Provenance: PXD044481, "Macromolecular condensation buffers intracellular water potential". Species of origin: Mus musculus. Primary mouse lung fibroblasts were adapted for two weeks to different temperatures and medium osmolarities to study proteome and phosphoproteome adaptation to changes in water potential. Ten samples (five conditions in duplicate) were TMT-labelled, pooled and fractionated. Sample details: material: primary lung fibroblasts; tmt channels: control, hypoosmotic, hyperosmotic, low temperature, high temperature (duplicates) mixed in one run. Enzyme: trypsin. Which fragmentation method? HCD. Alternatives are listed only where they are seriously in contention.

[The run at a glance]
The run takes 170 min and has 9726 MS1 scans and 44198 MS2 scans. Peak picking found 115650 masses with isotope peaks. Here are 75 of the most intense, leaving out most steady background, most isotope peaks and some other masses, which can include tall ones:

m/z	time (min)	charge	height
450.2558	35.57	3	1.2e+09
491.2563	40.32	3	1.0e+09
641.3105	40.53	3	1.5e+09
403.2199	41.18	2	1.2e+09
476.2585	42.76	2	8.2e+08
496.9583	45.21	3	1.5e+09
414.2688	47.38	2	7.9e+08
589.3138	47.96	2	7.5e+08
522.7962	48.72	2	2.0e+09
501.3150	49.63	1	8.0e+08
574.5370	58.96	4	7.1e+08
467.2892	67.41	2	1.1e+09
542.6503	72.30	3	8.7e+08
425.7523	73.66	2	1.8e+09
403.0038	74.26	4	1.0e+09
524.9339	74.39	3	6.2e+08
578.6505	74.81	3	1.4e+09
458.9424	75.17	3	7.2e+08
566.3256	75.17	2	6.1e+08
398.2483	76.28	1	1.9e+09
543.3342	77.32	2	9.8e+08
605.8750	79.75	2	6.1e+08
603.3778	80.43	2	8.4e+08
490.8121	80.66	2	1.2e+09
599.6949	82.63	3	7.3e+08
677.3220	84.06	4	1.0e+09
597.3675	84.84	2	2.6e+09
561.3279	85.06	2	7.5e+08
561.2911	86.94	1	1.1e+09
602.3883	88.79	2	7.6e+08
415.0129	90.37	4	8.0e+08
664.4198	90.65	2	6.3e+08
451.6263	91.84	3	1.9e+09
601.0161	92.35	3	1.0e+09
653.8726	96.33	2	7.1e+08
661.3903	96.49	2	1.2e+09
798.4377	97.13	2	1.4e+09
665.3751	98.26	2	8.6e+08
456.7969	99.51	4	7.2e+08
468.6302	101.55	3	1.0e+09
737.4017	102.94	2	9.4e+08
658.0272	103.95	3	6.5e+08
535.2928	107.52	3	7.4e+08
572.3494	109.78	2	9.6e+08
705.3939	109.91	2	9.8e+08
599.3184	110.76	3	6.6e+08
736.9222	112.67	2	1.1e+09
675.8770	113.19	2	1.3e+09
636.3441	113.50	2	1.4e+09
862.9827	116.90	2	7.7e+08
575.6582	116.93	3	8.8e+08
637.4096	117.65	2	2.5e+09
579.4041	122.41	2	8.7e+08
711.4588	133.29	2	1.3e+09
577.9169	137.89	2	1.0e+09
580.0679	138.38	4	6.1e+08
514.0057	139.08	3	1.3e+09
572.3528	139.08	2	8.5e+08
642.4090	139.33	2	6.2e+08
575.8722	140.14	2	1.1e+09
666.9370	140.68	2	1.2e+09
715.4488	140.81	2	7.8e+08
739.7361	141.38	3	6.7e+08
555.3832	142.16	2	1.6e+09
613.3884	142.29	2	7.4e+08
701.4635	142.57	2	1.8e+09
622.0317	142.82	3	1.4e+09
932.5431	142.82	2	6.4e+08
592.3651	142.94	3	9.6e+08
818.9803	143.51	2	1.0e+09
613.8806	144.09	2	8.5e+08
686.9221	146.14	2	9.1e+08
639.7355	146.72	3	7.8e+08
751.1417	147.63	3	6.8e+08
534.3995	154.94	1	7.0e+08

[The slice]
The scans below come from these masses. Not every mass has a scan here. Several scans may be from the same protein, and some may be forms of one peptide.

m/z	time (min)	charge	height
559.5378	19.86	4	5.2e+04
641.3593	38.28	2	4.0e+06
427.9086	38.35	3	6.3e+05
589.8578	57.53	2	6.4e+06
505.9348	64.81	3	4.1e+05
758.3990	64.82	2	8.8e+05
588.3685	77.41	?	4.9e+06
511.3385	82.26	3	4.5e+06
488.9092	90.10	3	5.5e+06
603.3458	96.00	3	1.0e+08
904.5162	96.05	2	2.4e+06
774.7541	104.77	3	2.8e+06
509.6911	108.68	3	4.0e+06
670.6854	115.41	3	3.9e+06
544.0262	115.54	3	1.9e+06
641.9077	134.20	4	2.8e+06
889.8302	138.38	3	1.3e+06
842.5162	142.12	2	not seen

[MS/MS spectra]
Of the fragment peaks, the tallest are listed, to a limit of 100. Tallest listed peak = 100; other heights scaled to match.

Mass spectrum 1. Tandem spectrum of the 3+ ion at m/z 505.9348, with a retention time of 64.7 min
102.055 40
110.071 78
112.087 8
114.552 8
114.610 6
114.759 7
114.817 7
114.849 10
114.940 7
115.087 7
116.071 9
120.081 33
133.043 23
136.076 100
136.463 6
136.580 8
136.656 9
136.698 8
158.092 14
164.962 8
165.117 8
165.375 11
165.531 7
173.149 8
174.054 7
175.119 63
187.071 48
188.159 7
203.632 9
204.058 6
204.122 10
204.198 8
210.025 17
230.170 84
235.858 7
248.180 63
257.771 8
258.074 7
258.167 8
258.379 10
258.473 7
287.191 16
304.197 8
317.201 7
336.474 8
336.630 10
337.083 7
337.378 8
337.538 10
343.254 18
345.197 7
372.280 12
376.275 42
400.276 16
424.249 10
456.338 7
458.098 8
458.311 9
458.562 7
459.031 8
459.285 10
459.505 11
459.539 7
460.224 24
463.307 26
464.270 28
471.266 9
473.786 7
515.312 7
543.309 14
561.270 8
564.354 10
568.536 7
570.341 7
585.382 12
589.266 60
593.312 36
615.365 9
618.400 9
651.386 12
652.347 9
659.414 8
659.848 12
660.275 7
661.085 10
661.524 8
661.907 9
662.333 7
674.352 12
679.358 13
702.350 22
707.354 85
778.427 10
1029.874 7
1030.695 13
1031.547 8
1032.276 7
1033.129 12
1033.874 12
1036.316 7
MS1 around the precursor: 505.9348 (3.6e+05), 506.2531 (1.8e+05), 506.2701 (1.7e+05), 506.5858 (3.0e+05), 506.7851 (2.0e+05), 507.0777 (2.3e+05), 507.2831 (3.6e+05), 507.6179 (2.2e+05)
Peak labels:
- y1, 376.275
- y2, 463.307
- y3, 564.354
- y4, 651.386
- y6 2+, 464.270
- b1, 345.197
- b2, 460.224
- b3, 589.266
- b4, 702.350
- a1, 317.201
- a3, 561.270
- a4, 674.352
- E immonium, 102.055
- Y immonium, 136.076
- whole tag, 230.170
Call: (tmt)-DDEIYSTSK(tmt) [99%]
Source protein: NEDD4-binding protein 2-like 2 (N4bp2l2, Q8JZS6)

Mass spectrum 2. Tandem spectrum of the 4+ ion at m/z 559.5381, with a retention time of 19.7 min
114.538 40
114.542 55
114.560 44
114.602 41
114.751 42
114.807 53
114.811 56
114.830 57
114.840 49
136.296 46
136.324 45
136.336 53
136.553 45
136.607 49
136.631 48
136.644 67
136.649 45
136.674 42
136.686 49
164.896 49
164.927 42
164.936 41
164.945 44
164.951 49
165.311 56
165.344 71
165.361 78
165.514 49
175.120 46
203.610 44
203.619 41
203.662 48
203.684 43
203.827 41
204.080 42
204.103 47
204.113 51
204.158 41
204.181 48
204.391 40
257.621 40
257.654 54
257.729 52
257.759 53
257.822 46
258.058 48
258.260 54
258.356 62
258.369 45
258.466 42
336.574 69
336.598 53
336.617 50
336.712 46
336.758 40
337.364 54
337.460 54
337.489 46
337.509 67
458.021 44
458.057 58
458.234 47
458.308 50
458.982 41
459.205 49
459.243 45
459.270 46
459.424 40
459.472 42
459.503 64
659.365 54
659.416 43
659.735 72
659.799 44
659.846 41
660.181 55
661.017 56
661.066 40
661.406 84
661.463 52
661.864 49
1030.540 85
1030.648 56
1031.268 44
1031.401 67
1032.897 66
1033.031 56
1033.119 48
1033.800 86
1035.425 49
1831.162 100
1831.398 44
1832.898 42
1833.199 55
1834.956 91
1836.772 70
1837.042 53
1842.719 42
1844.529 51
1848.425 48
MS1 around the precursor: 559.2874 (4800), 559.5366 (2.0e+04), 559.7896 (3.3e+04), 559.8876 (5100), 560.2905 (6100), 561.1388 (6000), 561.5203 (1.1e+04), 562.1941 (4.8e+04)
Peak labels: none
Call: unknown

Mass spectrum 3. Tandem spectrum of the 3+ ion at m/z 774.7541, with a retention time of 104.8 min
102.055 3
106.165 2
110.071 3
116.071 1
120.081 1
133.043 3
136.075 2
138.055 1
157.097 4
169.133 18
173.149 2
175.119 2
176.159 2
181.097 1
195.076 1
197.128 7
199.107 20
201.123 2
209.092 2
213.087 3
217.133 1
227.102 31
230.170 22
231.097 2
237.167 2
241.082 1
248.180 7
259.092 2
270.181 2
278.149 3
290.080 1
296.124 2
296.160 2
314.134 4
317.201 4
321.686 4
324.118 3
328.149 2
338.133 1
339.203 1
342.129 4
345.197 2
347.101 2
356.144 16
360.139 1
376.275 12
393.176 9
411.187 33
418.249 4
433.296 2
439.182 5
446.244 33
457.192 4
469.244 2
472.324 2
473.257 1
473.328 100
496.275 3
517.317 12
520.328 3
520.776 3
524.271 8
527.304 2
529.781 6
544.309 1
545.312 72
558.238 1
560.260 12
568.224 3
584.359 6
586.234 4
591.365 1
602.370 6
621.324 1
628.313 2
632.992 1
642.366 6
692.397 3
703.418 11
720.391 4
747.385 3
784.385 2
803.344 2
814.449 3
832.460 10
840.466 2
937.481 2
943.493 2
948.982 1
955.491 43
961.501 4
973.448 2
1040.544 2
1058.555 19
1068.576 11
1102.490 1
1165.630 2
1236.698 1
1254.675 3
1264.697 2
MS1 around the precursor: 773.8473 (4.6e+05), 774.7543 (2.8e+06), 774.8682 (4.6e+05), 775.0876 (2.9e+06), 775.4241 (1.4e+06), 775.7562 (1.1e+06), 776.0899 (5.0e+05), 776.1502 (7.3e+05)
Peak labels:
- y1, 376.275
- y2, 473.328
- y2 2+, 237.167
- y3, 602.370
- y4, 703.418
- y5, 832.460
- y6, 961.501
- y7, 1058.555
- y7 2+, 529.781
- y9, 1254.675
- b1, 317.201
- b2, 446.244
- b3, 545.312
- b4, 642.366
- b6, 840.466
- b7, 955.491
- b8, 1068.576
- b9, 1165.630
- b10, 1264.697
- y3-H2O, 584.359
- y5-H2O, 814.449
- y6-H2O, 943.493
- y7-H2O, 1040.544
- y7-H2O 2+, 520.776
- b3-H2O, 527.304
- b7-H2O, 937.481
- a2, 418.249
- a3, 517.317
- a10, 1236.698
- int. VP-CO, 169.133
- int. PT-H2O, 181.097
- int. VP, 197.128
- int. PT, 199.107
- int. PE-H2O, 209.092
- int. ET-H2O, 213.087
- int. PE, 227.102
- int. ET, 231.097
- int. EE-H2O, 241.082
- int. EE, 259.092
- int. PPT-H2O, 278.149
- int. PTD-H2O, 296.124
- int. PPT, 296.160
- int. PTD, 314.134
- int. TEP, 328.149
- int. PEE-H2O, 338.133
- int. EET-H2O, 342.129
- int. PEE, 356.144
- int. EET, 360.139
- int. PPTD, 411.187
- int. PEET, 457.192
- int. PPTDI, 524.271
- int. PEETE, 586.234
- int. PPTDIP, 621.324
- E immonium, 102.055
- whole tag, 230.170
Call: (tmt)-SEVPPTDIPVPEETEPK(tmt) [99%]
Source protein: Glucosidase 2 subunit beta (Prkcsh, O08795)

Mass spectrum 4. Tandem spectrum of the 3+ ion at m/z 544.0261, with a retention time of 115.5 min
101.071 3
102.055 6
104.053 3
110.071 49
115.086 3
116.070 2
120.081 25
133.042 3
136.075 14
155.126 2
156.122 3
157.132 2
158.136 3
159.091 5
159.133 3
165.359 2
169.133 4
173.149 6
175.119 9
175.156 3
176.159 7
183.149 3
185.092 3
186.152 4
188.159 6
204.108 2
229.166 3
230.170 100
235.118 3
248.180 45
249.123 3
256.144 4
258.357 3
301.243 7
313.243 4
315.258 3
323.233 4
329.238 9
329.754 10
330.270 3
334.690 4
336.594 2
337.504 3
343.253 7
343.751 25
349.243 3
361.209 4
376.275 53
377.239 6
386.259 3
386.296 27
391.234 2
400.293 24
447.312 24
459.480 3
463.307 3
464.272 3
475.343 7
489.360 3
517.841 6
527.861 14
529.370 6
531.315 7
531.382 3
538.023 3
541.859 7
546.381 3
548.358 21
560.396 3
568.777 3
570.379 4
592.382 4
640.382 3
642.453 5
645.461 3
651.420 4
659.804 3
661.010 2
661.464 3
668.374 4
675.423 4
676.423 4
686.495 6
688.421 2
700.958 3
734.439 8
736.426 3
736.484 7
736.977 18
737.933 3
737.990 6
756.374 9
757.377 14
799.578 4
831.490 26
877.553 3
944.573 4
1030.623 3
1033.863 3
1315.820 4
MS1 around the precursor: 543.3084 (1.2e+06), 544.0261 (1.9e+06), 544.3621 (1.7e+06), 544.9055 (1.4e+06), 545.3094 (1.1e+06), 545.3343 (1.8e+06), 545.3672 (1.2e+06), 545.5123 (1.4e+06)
Peak labels:
- y1, 376.275
- y2, 447.312
- y3, 548.358
- y4, 734.439
- y5, 831.490
- y6, 944.573
- y7 2+, 651.420
- b1, 329.238
- b2, 686.495
- b2 2+, 343.751
- b3, 799.578
- b3 2+, 400.293
- b5 2+, 541.859
- b6 2+, 592.382
- a1, 301.243
- p-H2O 3+, 538.023
- W immonium, 159.091
- whole tag, 230.170
Call: (tmt)-VK(tmt)LPWTAK(tmt) [99%]
Source protein: Beta-1,4 N-acetylgalactosaminyltransferase 1 (B4galnt1, Q09200)

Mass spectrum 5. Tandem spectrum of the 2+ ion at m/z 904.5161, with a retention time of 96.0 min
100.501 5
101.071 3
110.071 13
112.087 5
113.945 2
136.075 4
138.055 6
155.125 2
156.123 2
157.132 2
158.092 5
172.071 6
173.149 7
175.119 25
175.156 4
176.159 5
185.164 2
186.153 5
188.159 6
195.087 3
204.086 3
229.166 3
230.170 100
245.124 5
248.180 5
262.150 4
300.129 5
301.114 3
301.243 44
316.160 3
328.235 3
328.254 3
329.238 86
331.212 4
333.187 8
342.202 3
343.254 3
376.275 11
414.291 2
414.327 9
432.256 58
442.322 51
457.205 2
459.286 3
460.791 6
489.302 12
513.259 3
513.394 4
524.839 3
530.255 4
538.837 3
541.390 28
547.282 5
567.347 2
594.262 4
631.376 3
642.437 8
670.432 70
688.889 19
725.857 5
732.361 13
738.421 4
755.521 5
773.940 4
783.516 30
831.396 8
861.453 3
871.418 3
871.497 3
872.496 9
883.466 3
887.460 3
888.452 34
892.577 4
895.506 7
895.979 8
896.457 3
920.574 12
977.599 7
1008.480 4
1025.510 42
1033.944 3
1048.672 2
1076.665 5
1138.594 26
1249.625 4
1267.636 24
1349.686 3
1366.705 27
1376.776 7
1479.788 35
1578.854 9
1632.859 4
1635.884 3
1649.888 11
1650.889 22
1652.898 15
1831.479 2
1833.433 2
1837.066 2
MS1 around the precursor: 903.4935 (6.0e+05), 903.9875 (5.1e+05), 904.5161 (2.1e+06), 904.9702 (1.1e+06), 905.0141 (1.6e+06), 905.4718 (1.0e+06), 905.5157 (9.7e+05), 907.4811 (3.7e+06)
Peak labels:
- y1, 175.119
- y2, 262.150
- y3, 333.187
- y4, 432.256
- y5, 547.282
- y7, 732.361
- y9, 888.452
- y10, 1025.510
- y10 2+, 513.259
- y11, 1138.594
- y12, 1267.636
- y13, 1366.705
- y14, 1479.788
- b1, 329.238
- b2, 442.322
- b3, 541.390
- b4, 670.432
- b5, 783.516
- b6, 920.574
- b7, 977.599
- b7 2+, 489.302
- b8, 1076.665
- b8 2+, 538.837
- b9 2+, 567.347
- b10 2+, 631.376
- b11, 1376.776
- b11 2+, 688.889
- b12 2+, 738.421
- b13 2+, 773.940
- y1-NH3, 158.092
- y2-NH3, 245.124
- y3-NH3, 316.160
- y5-NH3, 530.255
- y9-NH3, 871.418
- y10-NH3, 1008.480
- y12-H2O, 1249.625
- y13-NH3, 1349.686
- a1, 301.243
- a2, 414.327
- a3, 513.394
- a4, 642.437
- a5, 755.521
- a6, 892.577
- a8, 1048.672
- p-H2O 2+, 895.506
- int. HG, 195.087
- int. GQD, 301.114
- int. IVE, 342.202
- Q immonium, 101.071
- H immonium, 110.071
- R-NH3 immonium, 112.087
- whole tag, 230.170
Call: (tmt)-VIVEIHGVGQDVASR [99%]
Source protein: 1-phosphatidylinositol 4,5-bisphosphate phosphodiesterase delta-1 (Plcd1, Q8R3B1)

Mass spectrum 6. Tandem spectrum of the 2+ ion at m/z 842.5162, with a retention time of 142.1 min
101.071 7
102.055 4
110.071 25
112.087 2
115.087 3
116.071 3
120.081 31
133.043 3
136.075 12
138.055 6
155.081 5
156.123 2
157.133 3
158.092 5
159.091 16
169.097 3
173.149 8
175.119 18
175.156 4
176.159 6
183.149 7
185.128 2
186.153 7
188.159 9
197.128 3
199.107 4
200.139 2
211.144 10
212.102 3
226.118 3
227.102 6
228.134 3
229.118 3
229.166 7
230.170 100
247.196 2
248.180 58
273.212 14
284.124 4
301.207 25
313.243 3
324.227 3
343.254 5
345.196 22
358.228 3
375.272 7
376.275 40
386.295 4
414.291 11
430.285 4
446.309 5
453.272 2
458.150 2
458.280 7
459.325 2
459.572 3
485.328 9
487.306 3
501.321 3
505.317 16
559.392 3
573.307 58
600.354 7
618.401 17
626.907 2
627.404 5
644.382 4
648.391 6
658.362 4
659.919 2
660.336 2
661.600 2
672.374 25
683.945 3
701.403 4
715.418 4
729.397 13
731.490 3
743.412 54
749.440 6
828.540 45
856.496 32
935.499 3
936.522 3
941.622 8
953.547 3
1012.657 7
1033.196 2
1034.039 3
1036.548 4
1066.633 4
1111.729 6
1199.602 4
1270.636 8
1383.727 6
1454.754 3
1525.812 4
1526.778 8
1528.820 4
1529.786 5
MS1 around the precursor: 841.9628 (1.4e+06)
Peak labels:
- y1, 376.275
- y2, 505.317
- y3, 618.401
- y4, 731.490
- y5, 828.540
- y6, 941.622
- y7, 1012.657
- y8, 1111.729
- b1, 345.196
- b2, 458.280
- b3, 573.307
- b4, 672.374
- b5, 743.412
- b6, 856.496
- b7, 953.547
- b8, 1066.633
- y2-H2O, 487.306
- a2, 430.285
- a4, 644.382
- a5, 715.418
- int. LPI, 324.227
- int. PIIE, 453.272
- E immonium, 102.055
- whole tag, 230.170
Call: (tmt)-DLDVALPIIEK(tmt) [99%]
Source protein: Putative deoxyribonuclease TATDN3 (Tatdn3, Q3U1C6)

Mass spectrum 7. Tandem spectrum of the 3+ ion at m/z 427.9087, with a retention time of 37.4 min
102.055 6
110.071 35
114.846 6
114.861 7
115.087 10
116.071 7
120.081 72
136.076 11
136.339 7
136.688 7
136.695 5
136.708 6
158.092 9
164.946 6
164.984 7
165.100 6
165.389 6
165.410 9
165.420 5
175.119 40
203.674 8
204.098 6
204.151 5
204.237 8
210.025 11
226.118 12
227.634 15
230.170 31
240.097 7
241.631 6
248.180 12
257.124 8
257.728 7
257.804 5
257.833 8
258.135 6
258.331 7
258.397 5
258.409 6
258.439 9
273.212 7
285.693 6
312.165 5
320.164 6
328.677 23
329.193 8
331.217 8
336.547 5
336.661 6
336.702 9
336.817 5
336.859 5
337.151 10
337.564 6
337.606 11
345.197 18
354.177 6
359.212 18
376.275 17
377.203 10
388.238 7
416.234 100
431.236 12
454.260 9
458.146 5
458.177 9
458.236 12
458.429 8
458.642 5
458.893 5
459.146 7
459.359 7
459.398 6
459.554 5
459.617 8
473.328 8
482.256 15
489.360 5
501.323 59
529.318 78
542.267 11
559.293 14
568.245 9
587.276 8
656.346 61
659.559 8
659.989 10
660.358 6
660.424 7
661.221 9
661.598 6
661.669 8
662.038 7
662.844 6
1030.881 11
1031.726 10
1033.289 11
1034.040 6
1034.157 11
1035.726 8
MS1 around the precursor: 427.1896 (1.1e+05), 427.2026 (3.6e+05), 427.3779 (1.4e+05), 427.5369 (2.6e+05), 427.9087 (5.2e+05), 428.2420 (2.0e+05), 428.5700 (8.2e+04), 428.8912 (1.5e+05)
Peak labels:
- y1, 175.119
- y3, 431.236
- y4, 559.293
- y5, 656.346
- y5 2+, 328.677
- y6 2+, 377.203
- b1, 359.212
- b2, 416.234
- b3, 529.318
- y1-NH3, 158.092
- y4-NH3, 542.267
- y5-NH3 2+, 320.164
- a1, 331.217
- a2, 388.238
- a3, 501.323
- int. PQQ, 354.177
- E immonium, 102.055
- whole tag, 230.170
Call: (tmt)-EGIPPQQQR [99%]
Source protein: Ubiquitin-like protein NEDD8 (Nedd8, P29595)

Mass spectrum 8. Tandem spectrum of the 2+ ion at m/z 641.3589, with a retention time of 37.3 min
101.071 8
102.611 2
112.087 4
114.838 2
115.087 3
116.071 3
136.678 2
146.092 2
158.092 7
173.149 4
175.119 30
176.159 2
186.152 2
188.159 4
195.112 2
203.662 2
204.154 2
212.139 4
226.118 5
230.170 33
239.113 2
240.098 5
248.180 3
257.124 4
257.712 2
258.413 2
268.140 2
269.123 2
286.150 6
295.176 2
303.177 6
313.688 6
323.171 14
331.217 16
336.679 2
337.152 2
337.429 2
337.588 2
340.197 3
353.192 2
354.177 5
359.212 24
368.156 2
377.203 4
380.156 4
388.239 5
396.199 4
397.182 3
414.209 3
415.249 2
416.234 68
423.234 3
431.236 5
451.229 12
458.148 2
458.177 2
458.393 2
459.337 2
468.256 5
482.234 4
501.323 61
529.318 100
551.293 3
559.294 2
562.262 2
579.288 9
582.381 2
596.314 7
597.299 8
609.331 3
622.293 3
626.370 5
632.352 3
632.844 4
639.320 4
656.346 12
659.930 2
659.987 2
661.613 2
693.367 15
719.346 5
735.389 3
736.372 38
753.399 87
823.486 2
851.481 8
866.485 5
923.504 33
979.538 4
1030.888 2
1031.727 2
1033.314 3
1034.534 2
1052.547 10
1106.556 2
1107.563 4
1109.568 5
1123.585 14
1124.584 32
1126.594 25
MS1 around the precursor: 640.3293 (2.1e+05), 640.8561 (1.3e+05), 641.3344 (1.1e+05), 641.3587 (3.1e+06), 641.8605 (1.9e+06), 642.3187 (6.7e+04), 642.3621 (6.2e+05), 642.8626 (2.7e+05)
Same neutral mass as scan 7, in a different charge state and at about the same time. The peaks in common include scan 7's b1, b2, b3, y1, y3, y4, y5 and y6 2+.
Peak labels:
- y1, 175.119
- y2, 303.177
- y3, 431.236
- y4, 559.294
- y5, 656.346
- y6, 753.399
- y6 2+, 377.203
- y7, 866.485
- y8, 923.504
- b1, 359.212
- b2, 416.234
- b3, 529.318
- b4, 626.370
- b6, 851.481
- b7, 979.538
- y1-NH3, 158.092
- y2-NH3, 286.150
- y3-NH3, 414.209
- y5-NH3, 639.320
- y6-NH3, 736.372
- a1, 331.217
- a2, 388.239
- a3, 501.323
- a6, 823.486
- p-H2O 2+, 632.352
- p-NH3 2+, 632.844
- int. PP, 195.112
- int. PQ, 226.118
- int. QQ, 257.124
- int. PPQ, 323.171
- int. PQQ, 354.177
- int. PPQQ, 451.229
- int. PQQQ, 482.234
- int. PPQQQ, 579.288
- Q immonium, 101.071
- R-NH3 immonium, 112.087
- whole tag, 230.170
Call: (tmt)-EGIPPQQQR [99%]
Source protein: Ubiquitin-like protein NEDD8 (Nedd8, P29595)

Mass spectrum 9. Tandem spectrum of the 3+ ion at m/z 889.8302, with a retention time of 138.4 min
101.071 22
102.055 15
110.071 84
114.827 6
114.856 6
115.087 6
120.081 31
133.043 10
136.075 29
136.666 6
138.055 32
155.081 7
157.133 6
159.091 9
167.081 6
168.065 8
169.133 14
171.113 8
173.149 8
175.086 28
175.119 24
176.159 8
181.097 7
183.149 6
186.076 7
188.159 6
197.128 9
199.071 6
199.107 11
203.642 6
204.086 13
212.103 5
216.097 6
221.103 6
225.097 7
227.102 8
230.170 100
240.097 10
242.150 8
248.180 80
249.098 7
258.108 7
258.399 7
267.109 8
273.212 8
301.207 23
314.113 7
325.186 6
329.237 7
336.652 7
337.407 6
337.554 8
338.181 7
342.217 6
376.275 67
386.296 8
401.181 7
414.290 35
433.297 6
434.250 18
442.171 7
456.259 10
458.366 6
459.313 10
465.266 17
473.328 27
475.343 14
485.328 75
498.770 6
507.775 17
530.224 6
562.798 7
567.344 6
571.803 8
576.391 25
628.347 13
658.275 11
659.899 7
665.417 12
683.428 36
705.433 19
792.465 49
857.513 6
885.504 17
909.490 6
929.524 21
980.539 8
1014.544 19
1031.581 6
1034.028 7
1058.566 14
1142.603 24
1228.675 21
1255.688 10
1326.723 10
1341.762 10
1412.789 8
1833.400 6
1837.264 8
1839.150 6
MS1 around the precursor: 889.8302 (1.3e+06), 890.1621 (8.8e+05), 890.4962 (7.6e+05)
Peak labels:
- y1, 376.275
- y2, 475.343
- y3, 576.391
- y4, 705.433
- y5, 792.465
- y6, 929.524
- y6 2+, 465.266
- y7, 1058.566
- y9, 1228.675
- y10, 1341.762
- y11, 1412.789
- b1, 301.207
- b2, 414.290
- b3, 485.328
- b5, 683.428
- b6, 885.504
- b7, 1014.544
- b8, 1142.603
- b9, 1255.688
- b10, 1326.723
- y6-H2O 2+, 456.259
- b5-H2O, 665.417
- a1, 273.212
- a2, 386.296
- a6, 857.513
- int. LG, 171.113
- int. PT-H2O, 181.097
- int. PT, 199.107
- int. HS, 225.097
- int. EQ-H2O, 240.097
- int. QL, 242.150
- int. EH-H2O, 249.098
- int. EQ, 258.108
- int. EH, 267.109
- int. PTW(ox), 401.181
- int. PTW(ox)E, 530.224
- Q immonium, 101.071
- E immonium, 102.055
- H immonium, 110.071
- W immonium, 159.091
- whole tag, 230.170
Call: (tmt)-ALAPTW(ox)EQLALGLEHSETVK(tmt) [90%]
Source protein: Thioredoxin domain-containing protein 5 (Txndc5, Q91W90)

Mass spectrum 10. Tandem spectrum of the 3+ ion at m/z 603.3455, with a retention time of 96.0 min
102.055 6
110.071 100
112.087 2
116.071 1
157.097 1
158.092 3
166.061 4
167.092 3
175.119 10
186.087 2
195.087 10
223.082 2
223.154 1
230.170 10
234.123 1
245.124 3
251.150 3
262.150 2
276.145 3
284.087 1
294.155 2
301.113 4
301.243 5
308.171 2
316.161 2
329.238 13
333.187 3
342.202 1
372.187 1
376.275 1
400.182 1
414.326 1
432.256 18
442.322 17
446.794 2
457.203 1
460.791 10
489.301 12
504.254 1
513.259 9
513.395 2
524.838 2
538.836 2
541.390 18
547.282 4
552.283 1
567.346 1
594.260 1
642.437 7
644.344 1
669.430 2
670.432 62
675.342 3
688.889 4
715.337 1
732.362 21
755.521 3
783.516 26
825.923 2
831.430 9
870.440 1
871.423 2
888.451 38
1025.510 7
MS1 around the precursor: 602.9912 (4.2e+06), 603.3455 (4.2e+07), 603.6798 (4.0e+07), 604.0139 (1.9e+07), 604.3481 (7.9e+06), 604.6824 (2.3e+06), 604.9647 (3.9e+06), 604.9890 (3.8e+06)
Same neutral mass as scan 5, in a different charge state and at about the same time. Recurring here: scan 5's y2, y3, y4, y5, y7, y9, y10 and y10 2+.
Peak labels:
- y1, 175.119
- y2, 262.150
- y3, 333.187
- y4, 432.256
- y5, 547.282
- y6, 675.342
- y7, 732.362
- y8, 831.430
- y9, 888.451
- y10, 1025.510
- y10 2+, 513.259
- b1, 329.238
- b2, 442.322
- b3, 541.390
- b4, 670.432
- b5, 783.516
- b6 2+, 460.791
- b7 2+, 489.301
- b8 2+, 538.836
- b9 2+, 567.346
- b11 2+, 688.889
- y1-NH3, 158.092
- y2-NH3, 245.124
- y3-NH3, 316.161
- y7-NH3, 715.337
- y9-H2O, 870.440
- y9-NH3, 871.423
- y10-H2O 2+, 504.254
- a1, 301.243
- a2, 414.326
- a3, 513.395
- a4, 642.437
- a5, 755.521
- int. GV, 157.097
- int. HG-CO, 167.092
- int. GQ, 186.087
- int. HG, 195.087
- int. IH-CO, 223.154
- int. IH, 251.150
- int. HGV, 294.155
- int. GQD, 301.113
- int. IHG, 308.171
- int. IVE, 342.202
- int. VGQD, 400.182
- E immonium, 102.055
- H immonium, 110.071
- R-NH3 immonium, 112.087
- whole tag, 230.170
Call: (tmt)-VIVEIHGVGQDVASR [99%]
Source protein: 1-phosphatidylinositol 4,5-bisphosphate phosphodiesterase delta-1 (Plcd1, Q8R3B1)

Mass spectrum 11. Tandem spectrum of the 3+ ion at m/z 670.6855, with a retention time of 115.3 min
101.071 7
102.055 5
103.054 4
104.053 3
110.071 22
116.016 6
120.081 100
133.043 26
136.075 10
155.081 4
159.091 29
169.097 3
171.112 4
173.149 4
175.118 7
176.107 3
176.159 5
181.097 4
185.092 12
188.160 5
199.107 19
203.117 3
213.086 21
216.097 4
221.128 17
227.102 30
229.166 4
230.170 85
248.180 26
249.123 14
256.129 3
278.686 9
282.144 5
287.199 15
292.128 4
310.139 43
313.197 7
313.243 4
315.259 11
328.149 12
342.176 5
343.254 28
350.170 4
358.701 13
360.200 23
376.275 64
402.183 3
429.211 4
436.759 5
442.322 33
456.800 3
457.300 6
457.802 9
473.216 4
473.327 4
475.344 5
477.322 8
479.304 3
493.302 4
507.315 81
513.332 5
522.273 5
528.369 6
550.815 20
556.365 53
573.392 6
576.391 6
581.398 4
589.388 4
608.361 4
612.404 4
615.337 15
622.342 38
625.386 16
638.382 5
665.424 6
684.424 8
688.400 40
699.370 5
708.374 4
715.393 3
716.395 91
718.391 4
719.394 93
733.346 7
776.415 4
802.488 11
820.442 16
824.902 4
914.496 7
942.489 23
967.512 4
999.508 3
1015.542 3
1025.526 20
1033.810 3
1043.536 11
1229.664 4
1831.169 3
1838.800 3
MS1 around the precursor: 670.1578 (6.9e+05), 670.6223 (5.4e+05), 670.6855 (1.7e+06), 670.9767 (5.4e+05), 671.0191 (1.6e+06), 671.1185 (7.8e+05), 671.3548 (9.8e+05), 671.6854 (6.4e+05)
Peak labels:
- y1, 376.275
- y2, 507.315
- y3, 622.342
- y4, 719.394
- y4 2+, 360.200
- y5, 820.442
- y6, 967.512
- b1, 343.254
- b2, 442.322
- b3, 556.365
- b4, 716.395
- b6, 942.489
- b7, 1043.536
- b4-NH3, 699.370
- b7-H2O, 1025.526
- a1, 315.259
- a3, 528.369
- a4, 688.400
- a6, 914.496
- a7, 1015.542
- int. TP-CO, 171.112
- int. TP-H2O, 181.097
- int. PD-CO, 185.092
- int. TP, 199.107
- int. PD, 213.086
- int. TF-CO, 221.128
- int. PE, 227.102
- int. TF, 249.123
- int. PET-H2O, 310.139
- int. PET, 328.149
- int. TFT, 350.170
- E immonium, 102.055
- M immonium, 104.053
- F immonium, 120.081
- C(cam) immonium, 133.043
- whole tag, 230.170
Call: (tmt)-LVNC(cam)PETFTPDMK(tmt) [99%]
Source protein: Pyruvate dehydrogenase phosphatase regulatory subunit, mitochondrial (Pdpr, Q7TSQ8)

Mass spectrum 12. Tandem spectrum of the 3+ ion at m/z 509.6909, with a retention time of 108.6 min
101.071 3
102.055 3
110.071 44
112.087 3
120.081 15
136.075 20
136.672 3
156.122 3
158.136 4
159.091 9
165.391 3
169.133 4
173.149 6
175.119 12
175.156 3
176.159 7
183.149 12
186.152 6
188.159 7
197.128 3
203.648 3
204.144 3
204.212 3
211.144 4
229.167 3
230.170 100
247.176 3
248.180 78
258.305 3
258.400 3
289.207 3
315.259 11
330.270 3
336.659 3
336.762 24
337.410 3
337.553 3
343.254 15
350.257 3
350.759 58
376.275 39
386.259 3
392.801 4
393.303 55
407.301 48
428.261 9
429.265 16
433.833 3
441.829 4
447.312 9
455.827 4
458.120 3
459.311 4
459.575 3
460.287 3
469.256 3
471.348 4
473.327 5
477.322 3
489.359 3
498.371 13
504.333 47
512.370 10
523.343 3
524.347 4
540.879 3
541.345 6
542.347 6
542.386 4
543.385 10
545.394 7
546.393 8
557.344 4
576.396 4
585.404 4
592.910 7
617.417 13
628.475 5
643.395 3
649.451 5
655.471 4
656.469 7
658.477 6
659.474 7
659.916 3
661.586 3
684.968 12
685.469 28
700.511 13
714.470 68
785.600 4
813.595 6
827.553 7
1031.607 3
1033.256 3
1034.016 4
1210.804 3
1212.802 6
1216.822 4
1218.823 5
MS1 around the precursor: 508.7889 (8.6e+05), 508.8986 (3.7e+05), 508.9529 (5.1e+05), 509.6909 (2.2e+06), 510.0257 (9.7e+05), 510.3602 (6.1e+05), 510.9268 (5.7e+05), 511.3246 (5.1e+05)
Peak labels:
- y1, 376.275
- y2, 447.312
- y3, 504.333
- y4, 617.417
- y5, 714.470
- y6, 827.553
- y7 2+, 592.910
- b1, 343.254
- b2, 700.511
- b2 2+, 350.759
- b3, 813.595
- b3 2+, 407.301
- b4 2+, 455.827
- b5 2+, 512.370
- b6 2+, 540.879
- b7 2+, 576.396
- a1, 315.259
- a3, 785.600
- whole tag, 230.170
Call: (tmt)-LK(tmt)IPIGAK(tmt) [99%]
Source protein: F-box only protein 38 (Fbxo38, Q8BMI0)

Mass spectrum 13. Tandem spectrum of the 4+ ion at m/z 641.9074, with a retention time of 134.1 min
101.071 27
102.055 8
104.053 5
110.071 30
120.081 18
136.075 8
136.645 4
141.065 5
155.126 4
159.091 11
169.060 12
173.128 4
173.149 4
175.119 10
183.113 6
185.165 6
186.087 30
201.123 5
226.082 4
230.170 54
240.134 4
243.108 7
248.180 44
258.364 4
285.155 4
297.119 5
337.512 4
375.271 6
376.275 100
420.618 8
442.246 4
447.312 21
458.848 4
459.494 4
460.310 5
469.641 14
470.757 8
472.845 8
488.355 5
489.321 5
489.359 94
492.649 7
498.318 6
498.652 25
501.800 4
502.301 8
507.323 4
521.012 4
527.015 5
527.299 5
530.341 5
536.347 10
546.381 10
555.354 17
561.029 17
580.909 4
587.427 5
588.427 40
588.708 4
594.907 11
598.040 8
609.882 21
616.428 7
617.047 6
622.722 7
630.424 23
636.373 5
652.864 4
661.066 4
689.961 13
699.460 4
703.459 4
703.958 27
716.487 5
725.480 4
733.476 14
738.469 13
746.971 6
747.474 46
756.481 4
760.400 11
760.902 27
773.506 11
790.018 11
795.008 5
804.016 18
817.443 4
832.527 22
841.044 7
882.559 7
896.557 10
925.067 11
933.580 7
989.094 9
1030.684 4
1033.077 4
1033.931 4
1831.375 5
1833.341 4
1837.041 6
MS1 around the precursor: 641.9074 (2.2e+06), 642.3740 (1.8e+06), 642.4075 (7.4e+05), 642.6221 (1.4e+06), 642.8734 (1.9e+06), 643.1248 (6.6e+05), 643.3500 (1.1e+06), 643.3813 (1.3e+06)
Peak labels:
- y1, 376.275
- y2, 489.359
- y3, 588.427
- y4, 716.487
- y5, 773.506
- b1, 587.427
- b2 2+, 472.845
- b4 2+, 594.907
- b5 2+, 630.424
- b5 3+, 420.618
- b6 2+, 703.958
- b6 3+, 469.641
- b7 2+, 747.474
- b7 3+, 498.652
- b8 2+, 804.016
- b9 2+, 832.527
- b9 3+, 555.354
- b10 2+, 896.557
- b10 3+, 598.040
- b11 2+, 925.067
- b11 3+, 617.047
- b12 2+, 989.094
- y4-NH3, 699.460
- y5-NH3, 756.481
- b7-H2O 2+, 738.469
- b8-H2O 2+, 795.008
- int. SL-CO, 173.128
- int. SL-H2O, 183.113
- int. GQ, 186.087
- int. SL, 201.123
- int. GQG, 243.108
- int. GQV, 285.155
- Q immonium, 101.071
- F immonium, 120.081
- whole tag, 230.170
Call: (tmt)-K(tmt)K(tmt)PFAFSLGQGQVIK(tmt) [99%]
Source protein: Peptidyl-prolyl cis-trans isomerase FKBP5 (Fkbp5, Q64378)

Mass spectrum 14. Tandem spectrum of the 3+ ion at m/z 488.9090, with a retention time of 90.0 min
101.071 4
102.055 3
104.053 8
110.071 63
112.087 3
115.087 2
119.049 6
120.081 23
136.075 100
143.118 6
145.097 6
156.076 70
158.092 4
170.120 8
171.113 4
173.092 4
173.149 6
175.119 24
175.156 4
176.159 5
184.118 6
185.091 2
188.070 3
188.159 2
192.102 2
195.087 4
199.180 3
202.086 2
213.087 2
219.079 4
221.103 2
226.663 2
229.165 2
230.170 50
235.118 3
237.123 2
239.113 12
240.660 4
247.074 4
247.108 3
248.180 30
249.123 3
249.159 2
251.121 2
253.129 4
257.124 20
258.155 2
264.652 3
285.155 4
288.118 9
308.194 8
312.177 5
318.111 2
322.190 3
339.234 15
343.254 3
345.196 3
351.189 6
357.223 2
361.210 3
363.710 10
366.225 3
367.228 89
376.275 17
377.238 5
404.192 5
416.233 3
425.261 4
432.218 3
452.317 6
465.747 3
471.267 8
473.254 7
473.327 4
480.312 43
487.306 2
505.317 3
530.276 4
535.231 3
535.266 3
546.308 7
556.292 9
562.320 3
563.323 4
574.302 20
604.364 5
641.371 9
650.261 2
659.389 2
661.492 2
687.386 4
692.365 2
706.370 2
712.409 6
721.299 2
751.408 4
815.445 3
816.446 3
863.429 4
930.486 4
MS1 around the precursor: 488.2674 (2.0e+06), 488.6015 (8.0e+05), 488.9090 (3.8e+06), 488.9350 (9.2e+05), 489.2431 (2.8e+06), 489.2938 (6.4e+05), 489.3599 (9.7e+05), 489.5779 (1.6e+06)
Peak labels:
- y1, 156.076
- y2, 257.124
- y3, 404.192
- y4, 535.231
- y5, 650.261
- y6, 721.299
- b1, 367.228
- b1 2+, 184.118
- b2, 480.312
- b2 2+, 240.660
- b3 2+, 322.190
- b6, 930.486
- b6 2+, 465.747
- y2-H2O, 239.113
- b4-H2O 2+, 363.710
- a1, 339.234
- a2, 452.317
- int. TA-CO, 145.097
- int. TA, 173.092
- int. DM-CO, 219.079
- int. DM, 247.074
- int. FT, 249.123
- int. TAD, 288.118
- int. ADM, 318.111
- M immonium, 104.053
- H immonium, 110.071
- F immonium, 120.081
- Y immonium, 136.075
- whole tag, 230.170
Call: (tmt)-HLYTADMFTH [99%]
Source protein: Thioredoxin domain-containing protein 5 (Txndc5, Q91W90)

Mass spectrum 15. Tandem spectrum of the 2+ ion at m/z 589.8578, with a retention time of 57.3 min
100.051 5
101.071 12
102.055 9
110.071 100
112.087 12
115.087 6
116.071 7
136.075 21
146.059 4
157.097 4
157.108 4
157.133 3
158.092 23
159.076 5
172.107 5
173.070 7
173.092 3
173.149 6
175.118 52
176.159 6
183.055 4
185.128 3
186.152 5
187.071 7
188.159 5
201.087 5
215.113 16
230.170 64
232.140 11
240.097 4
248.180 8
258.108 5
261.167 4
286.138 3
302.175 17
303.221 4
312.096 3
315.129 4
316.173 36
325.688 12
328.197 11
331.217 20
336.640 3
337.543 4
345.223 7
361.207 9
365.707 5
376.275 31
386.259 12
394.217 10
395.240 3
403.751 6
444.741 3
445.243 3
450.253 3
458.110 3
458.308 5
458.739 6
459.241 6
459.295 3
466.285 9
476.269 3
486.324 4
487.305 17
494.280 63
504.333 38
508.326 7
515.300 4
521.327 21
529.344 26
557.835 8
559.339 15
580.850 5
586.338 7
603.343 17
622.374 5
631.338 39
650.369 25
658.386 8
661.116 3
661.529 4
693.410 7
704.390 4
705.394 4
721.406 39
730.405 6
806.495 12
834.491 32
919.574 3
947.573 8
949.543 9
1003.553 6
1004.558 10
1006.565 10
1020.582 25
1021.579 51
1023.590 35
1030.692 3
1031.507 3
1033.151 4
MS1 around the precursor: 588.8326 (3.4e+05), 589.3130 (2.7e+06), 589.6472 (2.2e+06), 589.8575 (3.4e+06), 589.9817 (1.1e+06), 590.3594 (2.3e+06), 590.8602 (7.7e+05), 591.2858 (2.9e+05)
Peak labels:
- y1, 175.118
- y2, 232.140
- y3, 345.223
- y4, 458.308
- y5, 529.344
- y6, 658.386
- y7 2+, 508.326
- b2, 521.327
- b3, 650.369
- b4, 721.406
- b4 2+, 361.207
- b5, 834.491
- b6, 947.573
- y1-H2O, 157.108
- y1-NH3, 158.092
- y2-NH3, 215.113
- y3-NH3, 328.197
- a3, 622.374
- a4, 693.410
- a5, 806.495
- a6, 919.574
- p-H2O 2+, 580.850
- E immonium, 102.055
- R-NH3 immonium, 112.087
- Y immonium, 136.075
- whole tag, 230.170
Call: YK(tmt)EALLGR [99%]
Source protein: Rho GDP-dissociation inhibitor 1 (Arhgdia, Q99PT1)

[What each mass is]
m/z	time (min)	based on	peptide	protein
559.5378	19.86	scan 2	no label	-
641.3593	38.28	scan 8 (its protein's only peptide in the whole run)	(tmt)-EGIPPQQQR	Nedd8 (rests on one peptide)
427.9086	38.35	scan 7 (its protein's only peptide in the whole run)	(tmt)-EGIPPQQQR	Nedd8 (rests on one peptide)
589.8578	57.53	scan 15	YK(tmt)EALLGR	Arhgdia
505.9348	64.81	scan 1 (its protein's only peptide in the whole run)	(tmt)-DDEIYSTSK(tmt)	N4bp2l2 (rests on one peptide)
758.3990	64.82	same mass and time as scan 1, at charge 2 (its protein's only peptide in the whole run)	(tmt)-DDEIYSTSK(tmt)	N4bp2l2 (rests on one peptide)
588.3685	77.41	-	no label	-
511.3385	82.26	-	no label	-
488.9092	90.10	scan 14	(tmt)-HLYTADMFTH	Txndc5
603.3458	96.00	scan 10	(tmt)-VIVEIHGVGQDVASR	Plcd1
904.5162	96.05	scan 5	(tmt)-VIVEIHGVGQDVASR	Plcd1
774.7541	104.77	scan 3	(tmt)-SEVPPTDIPVPEETEPK(tmt)	Prkcsh
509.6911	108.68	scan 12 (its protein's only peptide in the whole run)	(tmt)-LK(tmt)IPIGAK(tmt)	Fbxo38 (rests on one peptide)
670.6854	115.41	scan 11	(tmt)-LVNC(cam)PETFTPDMK(tmt)	Pdpr
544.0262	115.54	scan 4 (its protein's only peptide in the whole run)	(tmt)-VK(tmt)LPWTAK(tmt)	B4galnt1 (rests on one peptide)
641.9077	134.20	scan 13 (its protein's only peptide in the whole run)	(tmt)-K(tmt)K(tmt)PFAFSLGQGQVIK(tmt)	Fkbp5 (rests on one peptide)
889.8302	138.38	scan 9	(tmt)-ALAPTW(ox)EQLALGLEHSETVK(tmt)	Txndc5
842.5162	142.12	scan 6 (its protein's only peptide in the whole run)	(tmt)-DLDVALPIIEK(tmt)	Tatdn3 (rests on one peptide)

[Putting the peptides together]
- Scans 9 and 14: 2 peptides of Thioredoxin domain-containing protein 5 (Txndc5, Q91W90). These scans cover residues 50-59 and 208-227 of its 417 residues.